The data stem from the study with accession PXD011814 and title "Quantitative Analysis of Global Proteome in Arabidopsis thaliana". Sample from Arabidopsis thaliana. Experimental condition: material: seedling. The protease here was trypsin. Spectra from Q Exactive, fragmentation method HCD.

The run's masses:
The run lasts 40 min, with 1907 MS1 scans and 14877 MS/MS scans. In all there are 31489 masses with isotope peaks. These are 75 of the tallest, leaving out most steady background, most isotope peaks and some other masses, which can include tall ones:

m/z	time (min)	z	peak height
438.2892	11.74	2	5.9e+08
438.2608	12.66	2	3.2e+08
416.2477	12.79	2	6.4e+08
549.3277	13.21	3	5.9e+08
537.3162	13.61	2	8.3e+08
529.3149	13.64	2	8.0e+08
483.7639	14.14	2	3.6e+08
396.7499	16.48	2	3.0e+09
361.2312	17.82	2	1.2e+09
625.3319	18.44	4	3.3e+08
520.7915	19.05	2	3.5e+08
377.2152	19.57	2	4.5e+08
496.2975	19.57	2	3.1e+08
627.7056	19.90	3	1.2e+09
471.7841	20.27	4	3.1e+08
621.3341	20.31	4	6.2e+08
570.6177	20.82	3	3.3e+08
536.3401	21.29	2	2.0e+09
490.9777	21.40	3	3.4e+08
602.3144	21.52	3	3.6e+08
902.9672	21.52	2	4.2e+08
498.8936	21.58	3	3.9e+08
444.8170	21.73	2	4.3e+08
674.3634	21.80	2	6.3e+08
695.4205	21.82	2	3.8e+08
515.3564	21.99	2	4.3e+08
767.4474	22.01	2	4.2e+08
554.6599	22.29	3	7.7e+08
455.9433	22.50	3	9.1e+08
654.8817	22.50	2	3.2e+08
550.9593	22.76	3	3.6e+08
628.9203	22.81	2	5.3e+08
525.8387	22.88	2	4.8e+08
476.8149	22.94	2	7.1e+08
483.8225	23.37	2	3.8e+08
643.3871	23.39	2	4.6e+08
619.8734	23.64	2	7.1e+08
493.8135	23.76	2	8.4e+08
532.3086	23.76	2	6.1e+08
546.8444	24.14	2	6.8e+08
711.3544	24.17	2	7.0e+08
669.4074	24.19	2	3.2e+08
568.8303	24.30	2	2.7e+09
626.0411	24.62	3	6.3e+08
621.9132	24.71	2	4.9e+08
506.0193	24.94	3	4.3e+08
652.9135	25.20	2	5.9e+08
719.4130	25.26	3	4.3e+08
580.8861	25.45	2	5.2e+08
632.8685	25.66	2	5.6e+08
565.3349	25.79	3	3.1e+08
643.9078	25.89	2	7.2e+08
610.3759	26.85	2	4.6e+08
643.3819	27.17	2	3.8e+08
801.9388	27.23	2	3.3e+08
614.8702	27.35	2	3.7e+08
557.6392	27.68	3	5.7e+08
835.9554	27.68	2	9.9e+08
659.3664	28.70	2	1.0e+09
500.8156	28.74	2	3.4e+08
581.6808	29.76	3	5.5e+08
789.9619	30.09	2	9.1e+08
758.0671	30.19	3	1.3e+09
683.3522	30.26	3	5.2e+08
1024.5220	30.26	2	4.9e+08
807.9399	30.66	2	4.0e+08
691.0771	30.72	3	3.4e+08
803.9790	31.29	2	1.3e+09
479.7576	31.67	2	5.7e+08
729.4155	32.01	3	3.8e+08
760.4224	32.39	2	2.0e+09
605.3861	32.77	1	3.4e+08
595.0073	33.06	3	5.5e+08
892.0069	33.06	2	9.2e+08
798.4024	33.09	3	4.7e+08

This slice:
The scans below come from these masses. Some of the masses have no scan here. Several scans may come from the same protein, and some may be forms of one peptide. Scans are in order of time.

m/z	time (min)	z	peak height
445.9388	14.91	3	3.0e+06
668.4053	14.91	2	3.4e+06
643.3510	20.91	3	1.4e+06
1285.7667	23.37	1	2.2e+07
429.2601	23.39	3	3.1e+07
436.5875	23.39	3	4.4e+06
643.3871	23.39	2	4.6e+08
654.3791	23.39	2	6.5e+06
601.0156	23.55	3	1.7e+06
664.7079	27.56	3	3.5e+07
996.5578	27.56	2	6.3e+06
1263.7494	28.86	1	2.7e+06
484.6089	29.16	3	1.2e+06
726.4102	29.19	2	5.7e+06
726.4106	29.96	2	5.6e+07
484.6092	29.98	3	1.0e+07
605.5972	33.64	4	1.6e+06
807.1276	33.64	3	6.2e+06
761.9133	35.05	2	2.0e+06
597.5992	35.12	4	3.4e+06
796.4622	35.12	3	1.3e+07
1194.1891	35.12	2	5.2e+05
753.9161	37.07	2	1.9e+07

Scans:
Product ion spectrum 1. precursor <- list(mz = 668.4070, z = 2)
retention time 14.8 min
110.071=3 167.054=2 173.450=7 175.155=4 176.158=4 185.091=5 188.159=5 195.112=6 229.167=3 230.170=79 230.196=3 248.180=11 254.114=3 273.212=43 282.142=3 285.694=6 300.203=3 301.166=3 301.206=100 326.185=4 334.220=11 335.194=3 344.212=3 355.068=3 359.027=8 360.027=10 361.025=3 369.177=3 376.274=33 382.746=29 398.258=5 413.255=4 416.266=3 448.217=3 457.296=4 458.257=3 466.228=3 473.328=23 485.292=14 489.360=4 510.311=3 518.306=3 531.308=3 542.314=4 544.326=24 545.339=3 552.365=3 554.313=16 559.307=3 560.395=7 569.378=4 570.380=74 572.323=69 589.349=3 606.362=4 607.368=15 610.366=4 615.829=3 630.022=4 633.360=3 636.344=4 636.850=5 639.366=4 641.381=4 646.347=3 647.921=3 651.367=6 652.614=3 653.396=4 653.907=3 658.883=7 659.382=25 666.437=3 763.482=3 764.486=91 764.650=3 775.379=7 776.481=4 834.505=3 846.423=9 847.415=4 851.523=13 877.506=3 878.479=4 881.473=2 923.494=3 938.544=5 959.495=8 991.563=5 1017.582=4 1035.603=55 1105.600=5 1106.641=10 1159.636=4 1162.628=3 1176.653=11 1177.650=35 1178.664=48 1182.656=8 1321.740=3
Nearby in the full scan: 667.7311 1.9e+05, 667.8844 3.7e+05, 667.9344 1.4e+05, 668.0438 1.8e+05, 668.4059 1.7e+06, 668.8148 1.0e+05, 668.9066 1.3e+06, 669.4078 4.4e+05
Fragment assignments:
y1 +K(+229.16): 376.274
y2 +P: 473.328
y3 +P: 570.380
y4^2+ +P: 334.220
y5 +P: 764.486
y5^2+: 382.746
y6 +S: 851.523
y7 +S: 938.544
y8 +P: 1035.603
y8^2+: 518.306
b1 +(+229.16)-A: 301.206
b2 +P: 398.258
b3 +S: 485.292
b4 +S: 572.323
b4-18: 554.313
b5-18: 651.367
a1: 273.212
a3: 457.296
a4: 544.326
PS internal: 185.091
PP internal: 195.112
SPP internal: 282.142
PSSP internal: 369.177
PSSPP internal: 466.228
tag ion: 230.170
Candidate: (+229.16)-APSSPPPPK(+229.16)
Chance of being right: 0.99
Lower-ranked matches: none found
Protein: Dihydrolipoyllysine-residue succinyltransferase component of 2-oxoglutarate dehydrogenase complex 2, mitochondrial (At4g26910, Q8H107)

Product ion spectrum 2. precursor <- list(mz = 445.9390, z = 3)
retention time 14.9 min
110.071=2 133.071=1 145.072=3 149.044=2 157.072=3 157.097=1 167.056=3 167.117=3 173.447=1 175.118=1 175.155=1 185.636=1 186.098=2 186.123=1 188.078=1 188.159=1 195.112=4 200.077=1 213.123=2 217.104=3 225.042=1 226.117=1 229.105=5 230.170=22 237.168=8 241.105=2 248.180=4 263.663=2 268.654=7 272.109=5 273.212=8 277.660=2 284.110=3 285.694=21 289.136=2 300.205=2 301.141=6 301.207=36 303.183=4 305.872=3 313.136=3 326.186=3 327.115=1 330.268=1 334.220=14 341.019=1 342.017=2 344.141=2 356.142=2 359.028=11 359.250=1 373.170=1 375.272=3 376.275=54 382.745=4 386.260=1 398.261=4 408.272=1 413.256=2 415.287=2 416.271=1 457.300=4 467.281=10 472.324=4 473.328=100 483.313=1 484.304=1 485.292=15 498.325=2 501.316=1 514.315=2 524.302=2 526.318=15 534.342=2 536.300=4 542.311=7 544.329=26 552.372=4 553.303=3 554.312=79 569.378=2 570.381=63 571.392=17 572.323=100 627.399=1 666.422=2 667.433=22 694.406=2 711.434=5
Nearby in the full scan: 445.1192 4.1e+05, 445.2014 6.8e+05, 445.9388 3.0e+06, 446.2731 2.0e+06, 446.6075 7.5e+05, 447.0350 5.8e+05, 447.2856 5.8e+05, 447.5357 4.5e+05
The same neutral mass as scan 1, in a different charge state and at about the same time. Recurring here: that scan's b2, b3, b4, y1, y2, y3, y4^2+ and y5^2+.
Fragment assignments:
y1 +K(+229.16): 376.275
y2 +P: 473.328
y2^2+: 237.168
y3 +P: 570.381
y3^2+: 285.694
y4 +P: 667.433
y4^2+: 334.220
y5^2+ +P: 382.745
b1 +(+229.16)-A: 301.207
b2 +P: 398.261
b3 +S: 485.292
b4 +S: 572.323
y1-17: 359.250
y3-18: 552.372
b3-18: 467.281
b4-18: 554.312
a1: 273.212
a3: 457.300
a4: 544.329
PP-28 internal: 167.117
PP internal: 195.112
tag ion: 230.170
Candidate: (+229.16)-APSSPPPPK(+229.16)
Chance of being right: 0.99
Lower-ranked matches: none found
Protein: Dihydrolipoyllysine-residue succinyltransferase component of 2-oxoglutarate dehydrogenase complex 2, mitochondrial (At4g26910, Q8H107)

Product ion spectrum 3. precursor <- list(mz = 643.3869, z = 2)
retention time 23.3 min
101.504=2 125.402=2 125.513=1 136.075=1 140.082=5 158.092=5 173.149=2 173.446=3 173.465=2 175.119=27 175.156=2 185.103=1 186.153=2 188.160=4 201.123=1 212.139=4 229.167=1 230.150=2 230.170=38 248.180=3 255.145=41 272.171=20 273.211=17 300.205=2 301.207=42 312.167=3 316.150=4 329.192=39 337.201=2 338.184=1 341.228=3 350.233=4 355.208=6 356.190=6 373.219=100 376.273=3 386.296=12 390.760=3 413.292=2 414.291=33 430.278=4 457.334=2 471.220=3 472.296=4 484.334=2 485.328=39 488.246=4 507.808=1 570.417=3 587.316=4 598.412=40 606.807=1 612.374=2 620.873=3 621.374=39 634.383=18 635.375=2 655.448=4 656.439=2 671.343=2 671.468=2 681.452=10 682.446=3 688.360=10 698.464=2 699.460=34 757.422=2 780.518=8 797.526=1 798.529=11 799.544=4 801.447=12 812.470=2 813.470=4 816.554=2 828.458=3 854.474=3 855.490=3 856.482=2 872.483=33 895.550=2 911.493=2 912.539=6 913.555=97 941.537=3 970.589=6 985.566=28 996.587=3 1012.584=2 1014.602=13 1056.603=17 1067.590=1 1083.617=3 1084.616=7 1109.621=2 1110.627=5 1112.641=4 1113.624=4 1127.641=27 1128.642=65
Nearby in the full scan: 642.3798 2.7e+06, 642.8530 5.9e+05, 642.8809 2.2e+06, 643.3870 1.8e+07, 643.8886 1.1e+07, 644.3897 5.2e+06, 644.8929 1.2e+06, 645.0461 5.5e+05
Fragment assignments:
y1 +R: 175.119
y2 +P: 272.171
y3 +T: 373.219
y4 +D: 488.246
y5 +V: 587.316
y6 +T: 688.360
y7 +L: 801.447
y8 +A: 872.483
y9 +I: 985.566
b1 +(+229.16)-A: 301.207
b2 +I: 414.291
b3 +A: 485.328
b4 +L: 598.412
b5 +T: 699.460
b6 +V: 798.529
b7 +D: 913.555
b8 +T: 1014.602
y1-17: 158.092
y2-17: 255.145
y3-18: 355.208
y3-17: 356.190
y4-17: 471.220
y8-18: 854.474
b5-18: 681.452
b6-18: 780.518
b7-18: 895.550
b8-18: 996.587
a1: 273.211
a2: 386.296
a3: 457.334
a4: 570.417
a5: 671.468
prec-18^2+: 634.383
TV internal: 201.123
TVD internal: 316.150
tag ion: 230.170
Candidate: (+229.16)-AIALTVDTPR
Chance of being right: 0.99
Lower-ranked matches: none found
Protein: (S)-2-hydroxy-acid oxidase (AT9943_LOCUS11023, A0A7G2EKV9) (or a close relative)

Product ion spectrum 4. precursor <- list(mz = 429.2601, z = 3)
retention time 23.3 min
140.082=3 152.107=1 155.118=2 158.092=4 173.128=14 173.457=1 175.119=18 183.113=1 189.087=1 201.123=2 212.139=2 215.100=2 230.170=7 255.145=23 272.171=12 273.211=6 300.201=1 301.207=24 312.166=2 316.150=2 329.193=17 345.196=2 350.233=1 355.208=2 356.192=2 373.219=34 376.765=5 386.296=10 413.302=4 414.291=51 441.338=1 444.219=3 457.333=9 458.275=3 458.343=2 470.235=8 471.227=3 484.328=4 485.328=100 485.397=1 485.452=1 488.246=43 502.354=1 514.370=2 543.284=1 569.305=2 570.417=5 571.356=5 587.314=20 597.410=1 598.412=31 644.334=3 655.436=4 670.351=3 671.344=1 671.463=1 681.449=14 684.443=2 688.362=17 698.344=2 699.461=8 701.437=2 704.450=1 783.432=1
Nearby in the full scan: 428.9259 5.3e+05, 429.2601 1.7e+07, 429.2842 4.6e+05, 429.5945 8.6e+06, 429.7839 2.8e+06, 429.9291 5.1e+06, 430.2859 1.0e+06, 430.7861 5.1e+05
Same neutral mass as scan 3, in a different charge state and at about the same time. Shared peaks include that scan's b4, b5, y1, y2, y3, y4, y5 and y6.
Fragment assignments:
y1 +R: 175.119
y2 +P: 272.171
y3 +T: 373.219
y4 +D: 488.246
y5 +V: 587.314
y6 +T: 688.362
y9^3+ +IAL: 329.193
b1 +(+229.16)-A: 301.207
b2 +I: 414.291
b3 +A: 485.328
b4 +L: 598.412
b5 +T: 699.461
y1-17: 158.092
y2-17: 255.145
y3-18: 355.208
y3-17: 356.192
y4-18: 470.235
y5-18: 569.305
y6-18: 670.351
y7-18: 783.432
b5-18: 681.449
a1: 273.211
a2: 386.296
a3: 457.333
a4: 570.417
a5: 671.463
TV-28 internal: 173.128
TV-18 internal: 183.113
TV internal: 201.123
TVD internal: 316.150
tag ion: 230.170
Candidate: (+229.16)-AIALTVDTPR
Chance of being right: 0.99
Lower-ranked matches: none found
Protein: (S)-2-hydroxy-acid oxidase (AT9943_LOCUS11023, A0A7G2EKV9) (or a close relative)

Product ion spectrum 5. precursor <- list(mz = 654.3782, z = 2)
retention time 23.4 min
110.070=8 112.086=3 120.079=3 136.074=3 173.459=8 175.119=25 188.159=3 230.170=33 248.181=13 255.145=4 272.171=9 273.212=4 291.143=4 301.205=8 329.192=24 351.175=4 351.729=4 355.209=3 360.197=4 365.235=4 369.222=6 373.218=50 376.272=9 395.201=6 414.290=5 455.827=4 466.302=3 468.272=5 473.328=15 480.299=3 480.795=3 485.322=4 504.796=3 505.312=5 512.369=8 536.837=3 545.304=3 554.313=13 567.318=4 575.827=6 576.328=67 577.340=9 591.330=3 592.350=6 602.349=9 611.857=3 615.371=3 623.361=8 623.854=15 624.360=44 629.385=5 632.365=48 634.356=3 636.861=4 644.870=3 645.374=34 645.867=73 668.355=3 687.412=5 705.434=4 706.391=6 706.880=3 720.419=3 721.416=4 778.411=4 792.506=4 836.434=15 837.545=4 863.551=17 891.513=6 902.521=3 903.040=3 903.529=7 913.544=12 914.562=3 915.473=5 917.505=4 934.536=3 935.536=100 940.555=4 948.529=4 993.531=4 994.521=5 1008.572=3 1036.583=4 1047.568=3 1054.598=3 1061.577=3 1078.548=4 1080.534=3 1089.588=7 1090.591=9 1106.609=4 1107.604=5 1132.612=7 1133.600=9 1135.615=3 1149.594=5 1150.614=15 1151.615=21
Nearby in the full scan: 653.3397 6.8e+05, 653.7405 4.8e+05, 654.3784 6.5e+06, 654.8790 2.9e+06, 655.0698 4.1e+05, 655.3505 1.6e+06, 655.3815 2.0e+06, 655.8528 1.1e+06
Relative to scan 3, the neutral mass is about 21.98 Da heavier. Recurring here: scan 3's b1, b2, b3, y1, y2 and y3. Moved by the same mass: scan 3's b7 to 935.536, b8 to 1036.583.
Fragment assignments:
y1 +R: 175.119
y2 +P: 272.171
y3 +T: 373.218
b1 +(+229.16)-A: 301.205
b2 +I: 414.290
b3 +A: 485.322
b7: 935.536
b8 +T: 1036.583
y2-17: 255.145
y3-18: 355.209
a1: 273.212
prec-18^2+: 645.374
prec-17^2+: 645.867
Imm-R-17: 112.086
tag ion: 230.170
Candidate: (+229.16)-AIALTVDTPR with a sodium ion in place of a proton (+21.982 Da); the site is not settled
Chance of being right: 0.90
Lower-ranked matches: none found
Protein: (S)-2-hydroxy-acid oxidase (AT9943_LOCUS11023, A0A7G2EKV9) (or a close relative)

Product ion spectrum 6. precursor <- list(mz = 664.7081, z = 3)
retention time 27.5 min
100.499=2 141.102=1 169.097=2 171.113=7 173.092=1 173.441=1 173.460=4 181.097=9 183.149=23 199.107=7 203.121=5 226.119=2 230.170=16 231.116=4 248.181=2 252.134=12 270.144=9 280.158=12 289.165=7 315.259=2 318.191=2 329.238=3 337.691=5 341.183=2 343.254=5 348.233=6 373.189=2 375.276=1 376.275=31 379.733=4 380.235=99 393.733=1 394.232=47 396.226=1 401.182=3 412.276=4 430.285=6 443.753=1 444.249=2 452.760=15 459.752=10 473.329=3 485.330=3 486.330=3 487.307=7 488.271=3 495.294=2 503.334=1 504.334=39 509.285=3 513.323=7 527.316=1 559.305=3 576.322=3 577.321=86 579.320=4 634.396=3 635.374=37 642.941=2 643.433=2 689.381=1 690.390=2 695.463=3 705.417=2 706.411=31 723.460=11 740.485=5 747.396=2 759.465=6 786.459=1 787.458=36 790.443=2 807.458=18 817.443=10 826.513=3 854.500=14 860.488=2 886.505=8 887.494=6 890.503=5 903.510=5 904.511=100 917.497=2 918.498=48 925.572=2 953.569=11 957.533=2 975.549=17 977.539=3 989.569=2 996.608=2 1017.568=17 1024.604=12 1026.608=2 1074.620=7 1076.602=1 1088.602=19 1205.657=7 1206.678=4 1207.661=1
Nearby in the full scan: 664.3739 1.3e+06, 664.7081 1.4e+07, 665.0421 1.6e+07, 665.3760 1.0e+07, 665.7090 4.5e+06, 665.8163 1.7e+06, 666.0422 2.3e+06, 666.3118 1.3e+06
Fragment assignments:
y1 +K(+229.16): 376.275
y2 +Q: 504.334
y3 +M: 635.374
y3^2+: 318.191
y4 +A: 706.411
y5 +T: 807.458
y6 +P: 904.511
y6^2+: 452.760
y7 +A: 975.549
y8 +V: 1074.620
y9 +M: 1205.657
b1 +(+229.16)-I: 343.254
b2 +S: 430.285
b3 +M(+15.99): 577.321
b5 +PI: 787.458
b6 +M: 918.498
b7 +V: 1017.568
b8 +A: 1088.602
y2-17: 487.307
y4-17: 689.381
y6-18: 886.505
y6-18^2+: 443.753
y6-17^2+: 444.249
y7-18: 957.533
b2-18: 412.276
b3-64: 513.323
b3-18: 559.305
b5-64: 723.460
b6-64: 854.500
b7-64: 953.569
b8-64: 1024.604
a1: 315.259
a5: 759.465
a6: 890.503
a7: 989.569
AP-28 internal: 141.102
AP internal: 169.097
VA internal: 171.113
TA internal: 173.092
PT-18 internal: 181.097
PT internal: 199.107
MV-28 internal: 203.121
MV internal: 231.116
APT-18 internal: 252.134
APT internal: 270.144
APTA internal: 341.183
PTAM internal: 401.182
tag ion: 230.170
Candidate: (+229.16)-ISM(+15.99)PIMVAPTAMQK(+229.16)
Chance of being right: 0.99
Lower-ranked matches: none found
Protein: (S)-2-hydroxy-acid oxidase (AT9943_LOCUS11023, A0A7G2EKV9)

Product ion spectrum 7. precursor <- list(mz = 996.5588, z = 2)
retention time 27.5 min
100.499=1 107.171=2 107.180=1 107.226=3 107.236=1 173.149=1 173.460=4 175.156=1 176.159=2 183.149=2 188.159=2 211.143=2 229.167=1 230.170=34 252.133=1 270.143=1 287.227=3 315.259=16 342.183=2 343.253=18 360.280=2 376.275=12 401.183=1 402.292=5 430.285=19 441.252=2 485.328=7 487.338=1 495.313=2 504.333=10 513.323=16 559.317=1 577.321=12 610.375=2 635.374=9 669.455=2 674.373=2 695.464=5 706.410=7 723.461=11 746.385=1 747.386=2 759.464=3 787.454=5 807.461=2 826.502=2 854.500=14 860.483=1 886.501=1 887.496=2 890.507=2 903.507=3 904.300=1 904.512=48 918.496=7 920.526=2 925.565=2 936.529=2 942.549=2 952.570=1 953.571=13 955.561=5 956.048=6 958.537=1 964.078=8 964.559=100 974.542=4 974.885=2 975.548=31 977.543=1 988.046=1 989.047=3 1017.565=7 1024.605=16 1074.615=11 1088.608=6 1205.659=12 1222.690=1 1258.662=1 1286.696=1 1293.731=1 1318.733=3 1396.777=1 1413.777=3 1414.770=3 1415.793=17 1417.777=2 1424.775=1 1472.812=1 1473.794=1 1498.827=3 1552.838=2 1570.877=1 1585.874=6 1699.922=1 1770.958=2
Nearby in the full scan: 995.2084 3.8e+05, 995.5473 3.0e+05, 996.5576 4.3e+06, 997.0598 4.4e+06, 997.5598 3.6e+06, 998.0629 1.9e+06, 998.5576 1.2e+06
The same neutral mass as scan 6, in a different charge state and at about the same time. Shared peaks include scan 6's y2, y3, y4, y5, y6, y7, y8 and y9.
Fragment assignments:
y1 +K(+229.16): 376.275
y2 +Q: 504.333
y3 +M: 635.374
y4 +A: 706.410
y5 +T: 807.461
y6 +P: 904.512
y7 +A: 975.548
y8 +V: 1074.615
y9 +M: 1205.659
y10 +I: 1318.733
y11 +P: 1415.793
b1 +(+229.16)-I: 343.253
b2 +S: 430.285
b3 +M(+15.99): 577.321
b4 +P: 674.373
b5 +I: 787.454
b6 +M: 918.496
b7 +V: 1017.565
b8 +A: 1088.608
b10 +PT: 1286.696
y6-18: 886.501
y12-64: 1498.827
b3-64: 513.323
b4-64: 610.375
b5-64: 723.461
b6-64: 854.500
b7-64: 953.571
b8-64: 1024.605
b12-64: 1424.775
b13-64: 1552.838
a1: 315.259
a2: 402.292
a5: 759.464
a6: 890.507
prec-64^2+: 964.559
prec-17^2+: 988.046
PI-28 internal: 183.149
PI internal: 211.143
APT-18 internal: 252.133
APT internal: 270.143
PIM internal: 342.183
PTAM internal: 401.183
PIMV internal: 441.252
tag ion: 230.170
Candidate: (+229.16)-ISM(+15.99)PIMVAPTAMQK(+229.16)
Chance of being right: 0.99
Lower-ranked matches: none found
Protein: (S)-2-hydroxy-acid oxidase (AT9943_LOCUS11023, A0A7G2EKV9)

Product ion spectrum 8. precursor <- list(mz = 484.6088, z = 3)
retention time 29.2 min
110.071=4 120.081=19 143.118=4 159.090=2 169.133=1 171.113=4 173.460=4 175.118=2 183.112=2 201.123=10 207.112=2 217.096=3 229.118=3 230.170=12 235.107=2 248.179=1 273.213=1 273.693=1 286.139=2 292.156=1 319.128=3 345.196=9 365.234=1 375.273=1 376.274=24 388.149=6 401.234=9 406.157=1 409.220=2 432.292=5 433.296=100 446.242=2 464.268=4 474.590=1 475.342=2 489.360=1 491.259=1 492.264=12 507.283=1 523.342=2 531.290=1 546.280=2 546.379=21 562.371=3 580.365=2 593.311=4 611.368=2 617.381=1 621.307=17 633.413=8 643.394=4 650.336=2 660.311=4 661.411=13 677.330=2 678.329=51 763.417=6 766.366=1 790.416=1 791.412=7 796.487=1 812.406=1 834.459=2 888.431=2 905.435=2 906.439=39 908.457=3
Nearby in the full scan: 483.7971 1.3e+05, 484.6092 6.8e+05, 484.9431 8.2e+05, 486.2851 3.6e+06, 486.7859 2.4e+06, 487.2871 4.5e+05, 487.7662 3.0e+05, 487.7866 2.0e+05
Fragment assignments:
y1 +K(+229.16): 376.274
y2 +G: 433.296
y3 +L: 546.379
y3^2+: 273.693
y4 +D: 661.411
b1 +(+229.16)-N(+0.98): 345.196
b2 +F: 492.264
b3 +E: 621.307
b4 +G: 678.329
b5 +L: 791.412
b6 +D: 906.439
y4-18: 643.394
b4-18: 660.311
b6-18: 888.431
a2: 464.268
a3: 593.311
a4: 650.336
a5: 763.417
GL-28 internal: 143.118
GL internal: 171.113
LD-28 internal: 201.123
LD internal: 229.118
GLD internal: 286.139
Imm-F: 120.081
tag ion: 230.170
Candidate: (+229.16)-N(+0.98)FEGLDLGK(+229.16)
Chance of being right: 0.99
Lower-ranked matches: none found
Protein: (S)-2-hydroxy-acid oxidase (AT9943_LOCUS11023, A0A7G2EKV9) (or a close relative)

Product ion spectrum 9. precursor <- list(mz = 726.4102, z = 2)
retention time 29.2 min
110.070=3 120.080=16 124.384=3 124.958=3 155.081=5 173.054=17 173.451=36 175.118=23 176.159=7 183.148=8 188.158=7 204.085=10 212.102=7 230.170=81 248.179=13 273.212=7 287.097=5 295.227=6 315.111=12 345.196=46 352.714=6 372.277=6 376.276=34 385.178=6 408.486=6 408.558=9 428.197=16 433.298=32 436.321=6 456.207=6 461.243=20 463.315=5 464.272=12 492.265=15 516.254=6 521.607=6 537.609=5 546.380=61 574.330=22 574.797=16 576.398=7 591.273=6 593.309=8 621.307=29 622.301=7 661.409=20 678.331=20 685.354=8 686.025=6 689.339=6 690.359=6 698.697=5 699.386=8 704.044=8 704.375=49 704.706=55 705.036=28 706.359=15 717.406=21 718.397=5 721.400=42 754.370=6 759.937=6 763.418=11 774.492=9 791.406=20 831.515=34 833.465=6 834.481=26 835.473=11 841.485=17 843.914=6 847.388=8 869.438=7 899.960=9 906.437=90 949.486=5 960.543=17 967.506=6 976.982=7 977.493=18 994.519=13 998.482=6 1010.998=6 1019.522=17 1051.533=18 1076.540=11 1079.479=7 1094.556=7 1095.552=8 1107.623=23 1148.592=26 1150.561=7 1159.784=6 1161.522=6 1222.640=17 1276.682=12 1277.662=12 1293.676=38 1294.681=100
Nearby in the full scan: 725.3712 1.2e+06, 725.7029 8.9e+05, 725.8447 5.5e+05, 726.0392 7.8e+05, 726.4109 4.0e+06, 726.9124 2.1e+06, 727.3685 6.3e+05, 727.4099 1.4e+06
The same neutral mass as scan 8, in a different charge state and at about the same time. The peaks in common include that scan's b3, b4, b5, b6, y1, y2, y3 and y4.
Fragment assignments:
y1 +K(+229.16): 376.276
y2 +G: 433.298
y3 +L: 546.380
y4 +D: 661.409
y5 +L: 774.492
y6 +G: 831.515
y7 +E: 960.543
y8 +F: 1107.623
b1 +(+229.16)-N(+0.98): 345.196
b2 +F: 492.265
b3 +E: 621.307
b4 +G: 678.331
b5 +L: 791.406
b6 +D: 906.437
b7 +L: 1019.522
b8 +G: 1076.540
a2: 464.272
a3: 593.309
a5: 763.418
prec-18^2+: 717.406
Imm-F: 120.080
tag ion: 230.170
Candidate: (+229.16)-N(+0.98)FEGLDLGK(+229.16)
Chance of being right: 0.99
Lower-ranked matches: none found
Protein: (S)-2-hydroxy-acid oxidase (AT9943_LOCUS11023, A0A7G2EKV9) (or a close relative)

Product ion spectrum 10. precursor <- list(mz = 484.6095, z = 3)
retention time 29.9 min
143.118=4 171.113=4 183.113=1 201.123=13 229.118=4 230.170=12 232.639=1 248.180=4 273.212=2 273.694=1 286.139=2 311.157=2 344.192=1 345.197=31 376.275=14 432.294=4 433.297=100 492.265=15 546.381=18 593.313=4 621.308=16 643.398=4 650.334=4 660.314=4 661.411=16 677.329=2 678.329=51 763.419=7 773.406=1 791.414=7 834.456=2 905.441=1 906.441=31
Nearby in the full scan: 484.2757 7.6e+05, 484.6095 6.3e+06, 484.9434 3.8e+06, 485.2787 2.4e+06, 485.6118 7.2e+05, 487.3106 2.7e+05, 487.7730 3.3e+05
The same neutral mass as scan 9, at another charge. The peaks in common include that scan's b3, b4, b5, b6, y1, y2, y3 and y4.
Fragment assignments:
y1 +K(+229.16): 376.275
y2 +G: 433.297
y3 +L: 546.381
y3^2+: 273.694
y4 +D: 661.411
b1 +(+229.16)-N(+0.98): 345.197
b2 +F: 492.265
b3 +E: 621.308
b4 +G: 678.329
b5 +L: 791.414
b6 +D: 906.441
y4-18: 643.398
b4-18: 660.314
b5-18: 773.406
a3: 593.313
a4: 650.334
a5: 763.419
GL-28 internal: 143.118
GL internal: 171.113
LD-28 internal: 201.123
LD internal: 229.118
GLD internal: 286.139
tag ion: 230.170
Candidate: (+229.16)-N(+0.98)FEGLDLGK(+229.16)
Chance of being right: 0.99
Lower-ranked matches: none found
Protein: (S)-2-hydroxy-acid oxidase (AT9943_LOCUS11023, A0A7G2EKV9) (or a close relative)

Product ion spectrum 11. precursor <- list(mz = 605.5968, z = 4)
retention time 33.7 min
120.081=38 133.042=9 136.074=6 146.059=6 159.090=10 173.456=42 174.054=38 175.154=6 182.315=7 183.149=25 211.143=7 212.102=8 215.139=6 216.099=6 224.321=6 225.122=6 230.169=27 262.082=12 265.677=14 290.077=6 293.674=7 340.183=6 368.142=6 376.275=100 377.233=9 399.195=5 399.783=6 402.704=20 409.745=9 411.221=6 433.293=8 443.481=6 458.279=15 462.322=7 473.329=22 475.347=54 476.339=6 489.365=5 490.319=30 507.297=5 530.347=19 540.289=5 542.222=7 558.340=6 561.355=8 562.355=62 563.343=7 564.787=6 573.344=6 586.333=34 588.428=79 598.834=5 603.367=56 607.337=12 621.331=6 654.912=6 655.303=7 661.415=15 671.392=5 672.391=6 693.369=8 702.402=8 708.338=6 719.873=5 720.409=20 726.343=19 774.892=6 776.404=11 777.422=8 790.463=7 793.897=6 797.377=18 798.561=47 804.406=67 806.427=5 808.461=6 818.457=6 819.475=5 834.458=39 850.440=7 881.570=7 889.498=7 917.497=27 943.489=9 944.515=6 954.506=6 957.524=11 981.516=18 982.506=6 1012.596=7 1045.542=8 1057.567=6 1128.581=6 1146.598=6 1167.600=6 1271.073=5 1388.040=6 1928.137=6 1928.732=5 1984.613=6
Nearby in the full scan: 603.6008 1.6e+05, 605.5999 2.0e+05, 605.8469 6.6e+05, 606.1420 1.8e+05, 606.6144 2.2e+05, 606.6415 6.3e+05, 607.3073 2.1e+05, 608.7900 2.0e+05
Fragment assignments:
y1 +K(+229.16): 376.275
y2 +V: 475.347
y3 +L: 588.428
y5 +PI: 798.561
y5^2+: 399.783
b2 +(+229.16)-DI: 458.279
b3 +Q: 586.333
b4 +W(+31.99): 804.406
b5 +L: 917.497
b6 +Q: 1045.542
b7 +T: 1146.598
b7-18: 1128.581
a3: 558.340
a5: 889.498
Imm-W: 159.090
tag ion: 230.169
Candidate: (+229.16)-DIQW(+31.99)LQTITNM(+15.99)PILVK(+229.16)
Chance of being right: 0.90
Lower-ranked matches: none found
Protein: (S)-2-hydroxy-acid oxidase (AT9943_LOCUS11023, A0A7G2EKV9)

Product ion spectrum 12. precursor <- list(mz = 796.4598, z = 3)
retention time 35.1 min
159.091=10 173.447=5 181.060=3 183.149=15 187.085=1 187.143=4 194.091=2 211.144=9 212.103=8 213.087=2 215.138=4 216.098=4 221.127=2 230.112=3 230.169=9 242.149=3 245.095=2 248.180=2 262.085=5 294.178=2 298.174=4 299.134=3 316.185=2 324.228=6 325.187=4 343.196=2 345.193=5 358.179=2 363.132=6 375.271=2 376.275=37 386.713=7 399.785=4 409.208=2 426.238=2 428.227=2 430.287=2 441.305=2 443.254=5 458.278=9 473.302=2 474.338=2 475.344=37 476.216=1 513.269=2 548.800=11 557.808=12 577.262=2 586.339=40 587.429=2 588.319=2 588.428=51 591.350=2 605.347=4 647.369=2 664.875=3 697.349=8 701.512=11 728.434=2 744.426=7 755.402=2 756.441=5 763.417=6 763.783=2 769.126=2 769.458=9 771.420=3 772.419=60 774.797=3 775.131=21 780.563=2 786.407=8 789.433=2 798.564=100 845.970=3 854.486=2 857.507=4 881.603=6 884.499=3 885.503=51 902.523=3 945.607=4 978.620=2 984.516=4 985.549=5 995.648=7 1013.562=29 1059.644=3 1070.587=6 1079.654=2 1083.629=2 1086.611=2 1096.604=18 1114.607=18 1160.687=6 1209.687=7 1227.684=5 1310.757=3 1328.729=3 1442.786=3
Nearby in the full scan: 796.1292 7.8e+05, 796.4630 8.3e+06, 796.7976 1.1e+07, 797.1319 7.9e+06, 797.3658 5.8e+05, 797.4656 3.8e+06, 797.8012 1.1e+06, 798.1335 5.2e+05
Compared with scan 11, this peptide measures about 32.00 Da lighter. Recurring here: that scan's b2, b3, y1, y2, y3, y5 and y5^2+. Shifted by that mass: scan 11's b4 to 772.419, b5 to 885.503, b6 to 1013.562, b7 to 1114.607.
Fragment assignments:
y1 +K(+229.16): 376.275
y2 +V: 475.344
y3 +L: 588.428
y4 +I: 701.512
y5 +P: 798.564
y5^2+: 399.785
y6 +M(+15.99): 945.607
y6^2+: 473.302
y7 +N: 1059.644
y8 +T: 1160.687
b1 +(+229.16)-D: 345.193
b2 +I: 458.278
b3 +Q: 586.339
b4 +W: 772.419
b5 +L: 885.503
b6 +Q: 1013.562
b7 +T: 1114.607
b8 +I: 1227.684
b9 +T: 1328.729
b10 +N: 1442.786
y6-64: 881.603
y6-64^2+: 441.305
y7-64: 995.648
b7-18: 1096.604
b8-18: 1209.687
a2: 430.287
a4: 744.426
a5: 857.507
a7: 1086.611
prec-64^3+: 775.131
PI-28 internal: 183.149
TI-28 internal: 187.143
PI internal: 211.144
QT-18 internal: 212.103
TI internal: 215.138
TN internal: 216.098
QT internal: 230.112
IQ internal: 242.149
M(+15.99)P internal: 245.095
NM(+15.99) internal: 262.085
TIT-18 internal: 298.174
TIT internal: 316.185
PIL internal: 324.228
LQT-18 internal: 325.187
LQT internal: 343.196
M(+15.99)PI internal: 358.179
TNM(+15.99) internal: 363.132
IQW internal: 428.227
ITNM(+15.99) internal: 476.216
Imm-W: 159.091
tag ion: 230.169
Candidate: (+229.16)-DIQWLQTITNM(+15.99)PILVK(+229.16)
Chance of being right: 0.99
Lower-ranked matches: none found
Protein: (S)-2-hydroxy-acid oxidase (AT9943_LOCUS11023, A0A7G2EKV9)

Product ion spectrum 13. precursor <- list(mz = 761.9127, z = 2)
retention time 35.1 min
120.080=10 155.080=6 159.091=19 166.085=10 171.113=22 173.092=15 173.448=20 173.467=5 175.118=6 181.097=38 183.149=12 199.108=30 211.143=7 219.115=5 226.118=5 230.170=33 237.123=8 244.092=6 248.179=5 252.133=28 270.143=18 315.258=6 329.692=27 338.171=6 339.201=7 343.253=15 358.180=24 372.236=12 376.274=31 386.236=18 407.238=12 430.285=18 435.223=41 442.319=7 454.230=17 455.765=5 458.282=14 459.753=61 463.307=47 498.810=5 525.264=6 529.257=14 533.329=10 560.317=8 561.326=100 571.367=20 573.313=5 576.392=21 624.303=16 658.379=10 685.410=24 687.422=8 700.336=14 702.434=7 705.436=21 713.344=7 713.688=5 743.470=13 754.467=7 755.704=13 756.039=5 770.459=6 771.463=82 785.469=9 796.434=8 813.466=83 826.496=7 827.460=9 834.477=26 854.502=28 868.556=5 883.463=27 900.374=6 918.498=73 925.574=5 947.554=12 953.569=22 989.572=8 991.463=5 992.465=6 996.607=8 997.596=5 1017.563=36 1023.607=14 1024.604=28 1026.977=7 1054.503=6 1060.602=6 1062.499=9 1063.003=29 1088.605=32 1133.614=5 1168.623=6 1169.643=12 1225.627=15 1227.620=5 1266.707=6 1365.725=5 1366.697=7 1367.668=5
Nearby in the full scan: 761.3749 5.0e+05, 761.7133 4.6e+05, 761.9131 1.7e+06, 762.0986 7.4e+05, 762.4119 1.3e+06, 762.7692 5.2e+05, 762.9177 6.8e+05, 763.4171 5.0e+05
Fragment assignments:
y1 +F: 166.085
y2 +A: 237.123
y3 +T: 338.171
y4 +P: 435.223
b1 +(+229.16)-I: 343.253
b2 +S: 430.285
b3 +M: 561.326
b4 +P: 658.379
b5 +I: 771.463
b6 +M(+15.99): 918.498
b7 +V: 1017.563
b8 +A: 1088.605
b6-64: 854.502
b7-64: 953.569
b8-64: 1024.604
a1: 315.258
a3: 533.329
a5: 743.470
a7: 989.572
a8: 1060.602
APT-18 internal: 252.133
APT internal: 270.143
PIM(+15.99) internal: 358.180
Imm-F: 120.080
tag ion: 230.170
Candidate: (+229.16)-ISMPIM(+15.99)VAPTAF
Chance of being right: 0.99
Lower-ranked matches: none found
Protein: (S)-2-hydroxy-acid oxidase (AT9943_LOCUS11023, A0A7G2EKV9)

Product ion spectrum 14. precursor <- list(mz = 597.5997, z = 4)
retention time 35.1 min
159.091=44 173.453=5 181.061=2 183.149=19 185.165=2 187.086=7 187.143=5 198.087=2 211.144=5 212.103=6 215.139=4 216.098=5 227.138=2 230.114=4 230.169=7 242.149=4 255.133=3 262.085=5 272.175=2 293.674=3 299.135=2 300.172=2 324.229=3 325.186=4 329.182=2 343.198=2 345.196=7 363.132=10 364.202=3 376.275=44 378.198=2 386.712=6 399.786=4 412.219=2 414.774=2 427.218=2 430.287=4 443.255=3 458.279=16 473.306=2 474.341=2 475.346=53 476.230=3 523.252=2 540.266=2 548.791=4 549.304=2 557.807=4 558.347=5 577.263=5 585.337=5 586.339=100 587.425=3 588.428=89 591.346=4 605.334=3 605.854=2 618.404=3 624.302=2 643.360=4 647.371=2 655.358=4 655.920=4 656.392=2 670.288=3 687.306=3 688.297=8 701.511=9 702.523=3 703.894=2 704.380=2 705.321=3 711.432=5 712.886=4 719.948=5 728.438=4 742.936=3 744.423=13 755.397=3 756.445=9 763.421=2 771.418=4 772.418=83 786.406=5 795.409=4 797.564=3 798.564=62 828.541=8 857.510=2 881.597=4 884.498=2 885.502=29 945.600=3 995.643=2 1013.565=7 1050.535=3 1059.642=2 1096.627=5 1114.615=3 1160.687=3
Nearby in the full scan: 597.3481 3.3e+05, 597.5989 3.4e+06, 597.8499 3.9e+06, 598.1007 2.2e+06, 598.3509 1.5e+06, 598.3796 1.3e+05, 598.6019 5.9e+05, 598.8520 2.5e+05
Same neutral mass as scan 12, at another charge and at about the same time. Shared peaks include scan 12's y3, y4, y5, y5^2+, y6, y6^2+, y7 and y8.
Fragment assignments:
y1 +K(+229.16): 376.275
y2 +V: 475.346
y3 +L: 588.428
y4 +I: 701.511
y5 +P: 798.564
y5^2+: 399.786
y6 +M(+15.99): 945.600
y6^2+: 473.306
y7 +N: 1059.642
y8 +T: 1160.687
b1 +(+229.16)-D: 345.196
b2 +I: 458.279
b3 +Q: 586.339
b4 +W: 772.418
b5 +L: 885.502
b6 +Q: 1013.565
b7 +T: 1114.615
y6-64: 881.597
y7-64: 995.643
y11-18^2+: 742.936
b4-17: 755.397
a2: 430.287
a3: 558.347
a4: 744.423
a5: 857.510
PI-28 internal: 183.149
TI-28 internal: 187.143
TN-18 internal: 198.087
PI internal: 211.144
QT-18 internal: 212.103
TI internal: 215.139
TN internal: 216.098
QT internal: 230.114
IQ internal: 242.149
NM(+15.99) internal: 262.085
WL-28 internal: 272.175
WL internal: 300.172
PIL internal: 324.229
LQT-18 internal: 325.186
ITN internal: 329.182
LQT internal: 343.198
TNM(+15.99) internal: 363.132
Imm-W: 159.091
tag ion: 230.169
Candidate: (+229.16)-DIQWLQTITNM(+15.99)PILVK(+229.16)
Chance of being right: 0.99
Lower-ranked matches: none found
Protein: (S)-2-hydroxy-acid oxidase (AT9943_LOCUS11023, A0A7G2EKV9)

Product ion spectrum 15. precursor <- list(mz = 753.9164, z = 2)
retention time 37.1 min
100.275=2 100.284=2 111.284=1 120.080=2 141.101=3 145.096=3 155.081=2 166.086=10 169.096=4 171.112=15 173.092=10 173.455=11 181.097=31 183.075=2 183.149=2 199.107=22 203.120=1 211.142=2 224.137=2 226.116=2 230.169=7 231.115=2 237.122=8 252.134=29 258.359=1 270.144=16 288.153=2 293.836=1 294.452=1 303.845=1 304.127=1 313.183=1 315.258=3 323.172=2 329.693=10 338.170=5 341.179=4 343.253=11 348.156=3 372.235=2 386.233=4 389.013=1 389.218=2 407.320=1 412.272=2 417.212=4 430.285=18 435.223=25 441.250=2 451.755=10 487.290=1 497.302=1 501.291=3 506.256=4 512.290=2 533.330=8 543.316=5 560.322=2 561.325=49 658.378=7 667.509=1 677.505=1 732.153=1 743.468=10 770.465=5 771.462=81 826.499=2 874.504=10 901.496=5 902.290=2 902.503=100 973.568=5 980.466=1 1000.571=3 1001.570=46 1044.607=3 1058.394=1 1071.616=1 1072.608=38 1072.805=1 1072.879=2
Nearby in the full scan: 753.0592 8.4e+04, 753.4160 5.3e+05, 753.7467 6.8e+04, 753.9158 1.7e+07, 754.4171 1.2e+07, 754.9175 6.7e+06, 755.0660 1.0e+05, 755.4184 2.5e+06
Against scan 13, this peptide measures about 15.99 Da lighter. Recurring here: scan 13's b2, b3, b4, b5, y1, y2, y3 and y4. Moved by the same mass: scan 13's b6 to 902.503, b7 to 1001.570, b8 to 1072.608.
Fragment assignments:
y1 +F: 166.086
y2 +A: 237.122
y3 +T: 338.170
y4 +P: 435.223
y5 +A: 506.256
b1 +(+229.16)-I: 343.253
b2 +S: 430.285
b3 +M: 561.325
b4 +P: 658.378
b5 +I: 771.462
b6 +M: 902.503
b7 +V: 1001.570
b8 +A: 1072.608
y4-18: 417.212
b2-18: 412.272
b3-18: 543.316
a1: 315.258
a3: 533.330
a5: 743.468
a6: 874.504
a8: 1044.607
AP-28 internal: 141.101
TA-28 internal: 145.096
TA-18 internal: 155.081
AP internal: 169.096
VA internal: 171.112
TA internal: 173.092
PT-18 internal: 181.097
PI-28 internal: 183.149
PT internal: 199.107
MV-28 internal: 203.120
PI internal: 211.142
MV internal: 231.115
APT-18 internal: 252.134
APT internal: 270.144
APTA internal: 341.179
PIMV internal: 441.250
PIMVA internal: 512.290
Imm-F: 120.080
tag ion: 230.169
Candidate: (+229.16)-ISMPIMVAPTAF
Chance of being right: 0.99
Lower-ranked matches: none found
Protein: (S)-2-hydroxy-acid oxidase (AT9943_LOCUS11023, A0A7G2EKV9)

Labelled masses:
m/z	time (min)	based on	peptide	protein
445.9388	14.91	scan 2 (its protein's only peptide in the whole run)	(+229.16)-APSSPPPPK(+229.16)	At4g26910 (rests on one peptide)
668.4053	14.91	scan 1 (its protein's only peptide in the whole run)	(+229.16)-APSSPPPPK(+229.16)	At4g26910 (rests on one peptide)
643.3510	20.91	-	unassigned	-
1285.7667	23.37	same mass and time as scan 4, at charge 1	(+229.16)-AIALTVDTPR	(S)-2-hydroxy-acid oxidase (A0A7G2EKV9) (or a close relative)
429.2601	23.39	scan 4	(+229.16)-AIALTVDTPR	(S)-2-hydroxy-acid oxidase (A0A7G2EKV9) (or a close relative)
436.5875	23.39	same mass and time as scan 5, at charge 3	(+229.16)-AIALTVDTPR and a sodium ion in place of a proton (+21.982 Da), position not fixed by the fragments	(S)-2-hydroxy-acid oxidase (A0A7G2EKV9) (or a close relative)
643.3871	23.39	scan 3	(+229.16)-AIALTVDTPR	(S)-2-hydroxy-acid oxidase (A0A7G2EKV9) (or a close relative)
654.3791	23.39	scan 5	(+229.16)-AIALTVDTPR, carrying a sodium ion in place of a proton (+21.982 Da) at an undetermined site	(S)-2-hydroxy-acid oxidase (A0A7G2EKV9) (or a close relative)
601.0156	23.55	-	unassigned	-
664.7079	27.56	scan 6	(+229.16)-ISM(+15.99)PIMVAPTAMQK(+229.16)	(S)-2-hydroxy-acid oxidase (A0A7G2EKV9)
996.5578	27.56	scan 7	(+229.16)-ISM(+15.99)PIMVAPTAMQK(+229.16)	(S)-2-hydroxy-acid oxidase (A0A7G2EKV9)
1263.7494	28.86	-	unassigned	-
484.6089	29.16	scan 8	(+229.16)-N(+0.98)FEGLDLGK(+229.16)	(S)-2-hydroxy-acid oxidase (A0A7G2EKV9) (or a close relative)
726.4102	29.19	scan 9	(+229.16)-N(+0.98)FEGLDLGK(+229.16)	(S)-2-hydroxy-acid oxidase (A0A7G2EKV9) (or a close relative)
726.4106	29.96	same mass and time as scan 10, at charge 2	(+229.16)-N(+0.98)FEGLDLGK(+229.16)	(S)-2-hydroxy-acid oxidase (A0A7G2EKV9) (or a close relative)
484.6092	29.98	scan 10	(+229.16)-N(+0.98)FEGLDLGK(+229.16)	(S)-2-hydroxy-acid oxidase (A0A7G2EKV9) (or a close relative)
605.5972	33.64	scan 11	(+229.16)-DIQW(+31.99)LQTITNM(+15.99)PILVK(+229.16)	(S)-2-hydroxy-acid oxidase (A0A7G2EKV9)
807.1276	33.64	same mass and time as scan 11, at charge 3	(+229.16)-DIQW(+31.99)LQTITNM(+15.99)PILVK(+229.16)	(S)-2-hydroxy-acid oxidase (A0A7G2EKV9)
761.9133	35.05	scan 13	(+229.16)-ISMPIM(+15.99)VAPTAF	(S)-2-hydroxy-acid oxidase (A0A7G2EKV9)
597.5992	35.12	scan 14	(+229.16)-DIQWLQTITNM(+15.99)PILVK(+229.16)	(S)-2-hydroxy-acid oxidase (A0A7G2EKV9)
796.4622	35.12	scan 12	(+229.16)-DIQWLQTITNM(+15.99)PILVK(+229.16)	(S)-2-hydroxy-acid oxidase (A0A7G2EKV9)
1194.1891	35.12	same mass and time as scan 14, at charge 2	(+229.16)-DIQWLQTITNM(+15.99)PILVK(+229.16)	(S)-2-hydroxy-acid oxidase (A0A7G2EKV9)
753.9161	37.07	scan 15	(+229.16)-ISMPIMVAPTAF	(S)-2-hydroxy-acid oxidase (A0A7G2EKV9)

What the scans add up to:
- Scans 3, 4, 5, 6, 7, 8, 9, 10, 11, 12, 13, 14 and 15: 5 peptides of (S)-2-hydroxy-acid oxidase (AT9943_LOCUS11023, A0A7G2EKV9). These scans cover residues 69-80, 151-160, 182-190, 215-230 and 446-459 of its 744 residues. 2 of the peptides could also come from a close relative.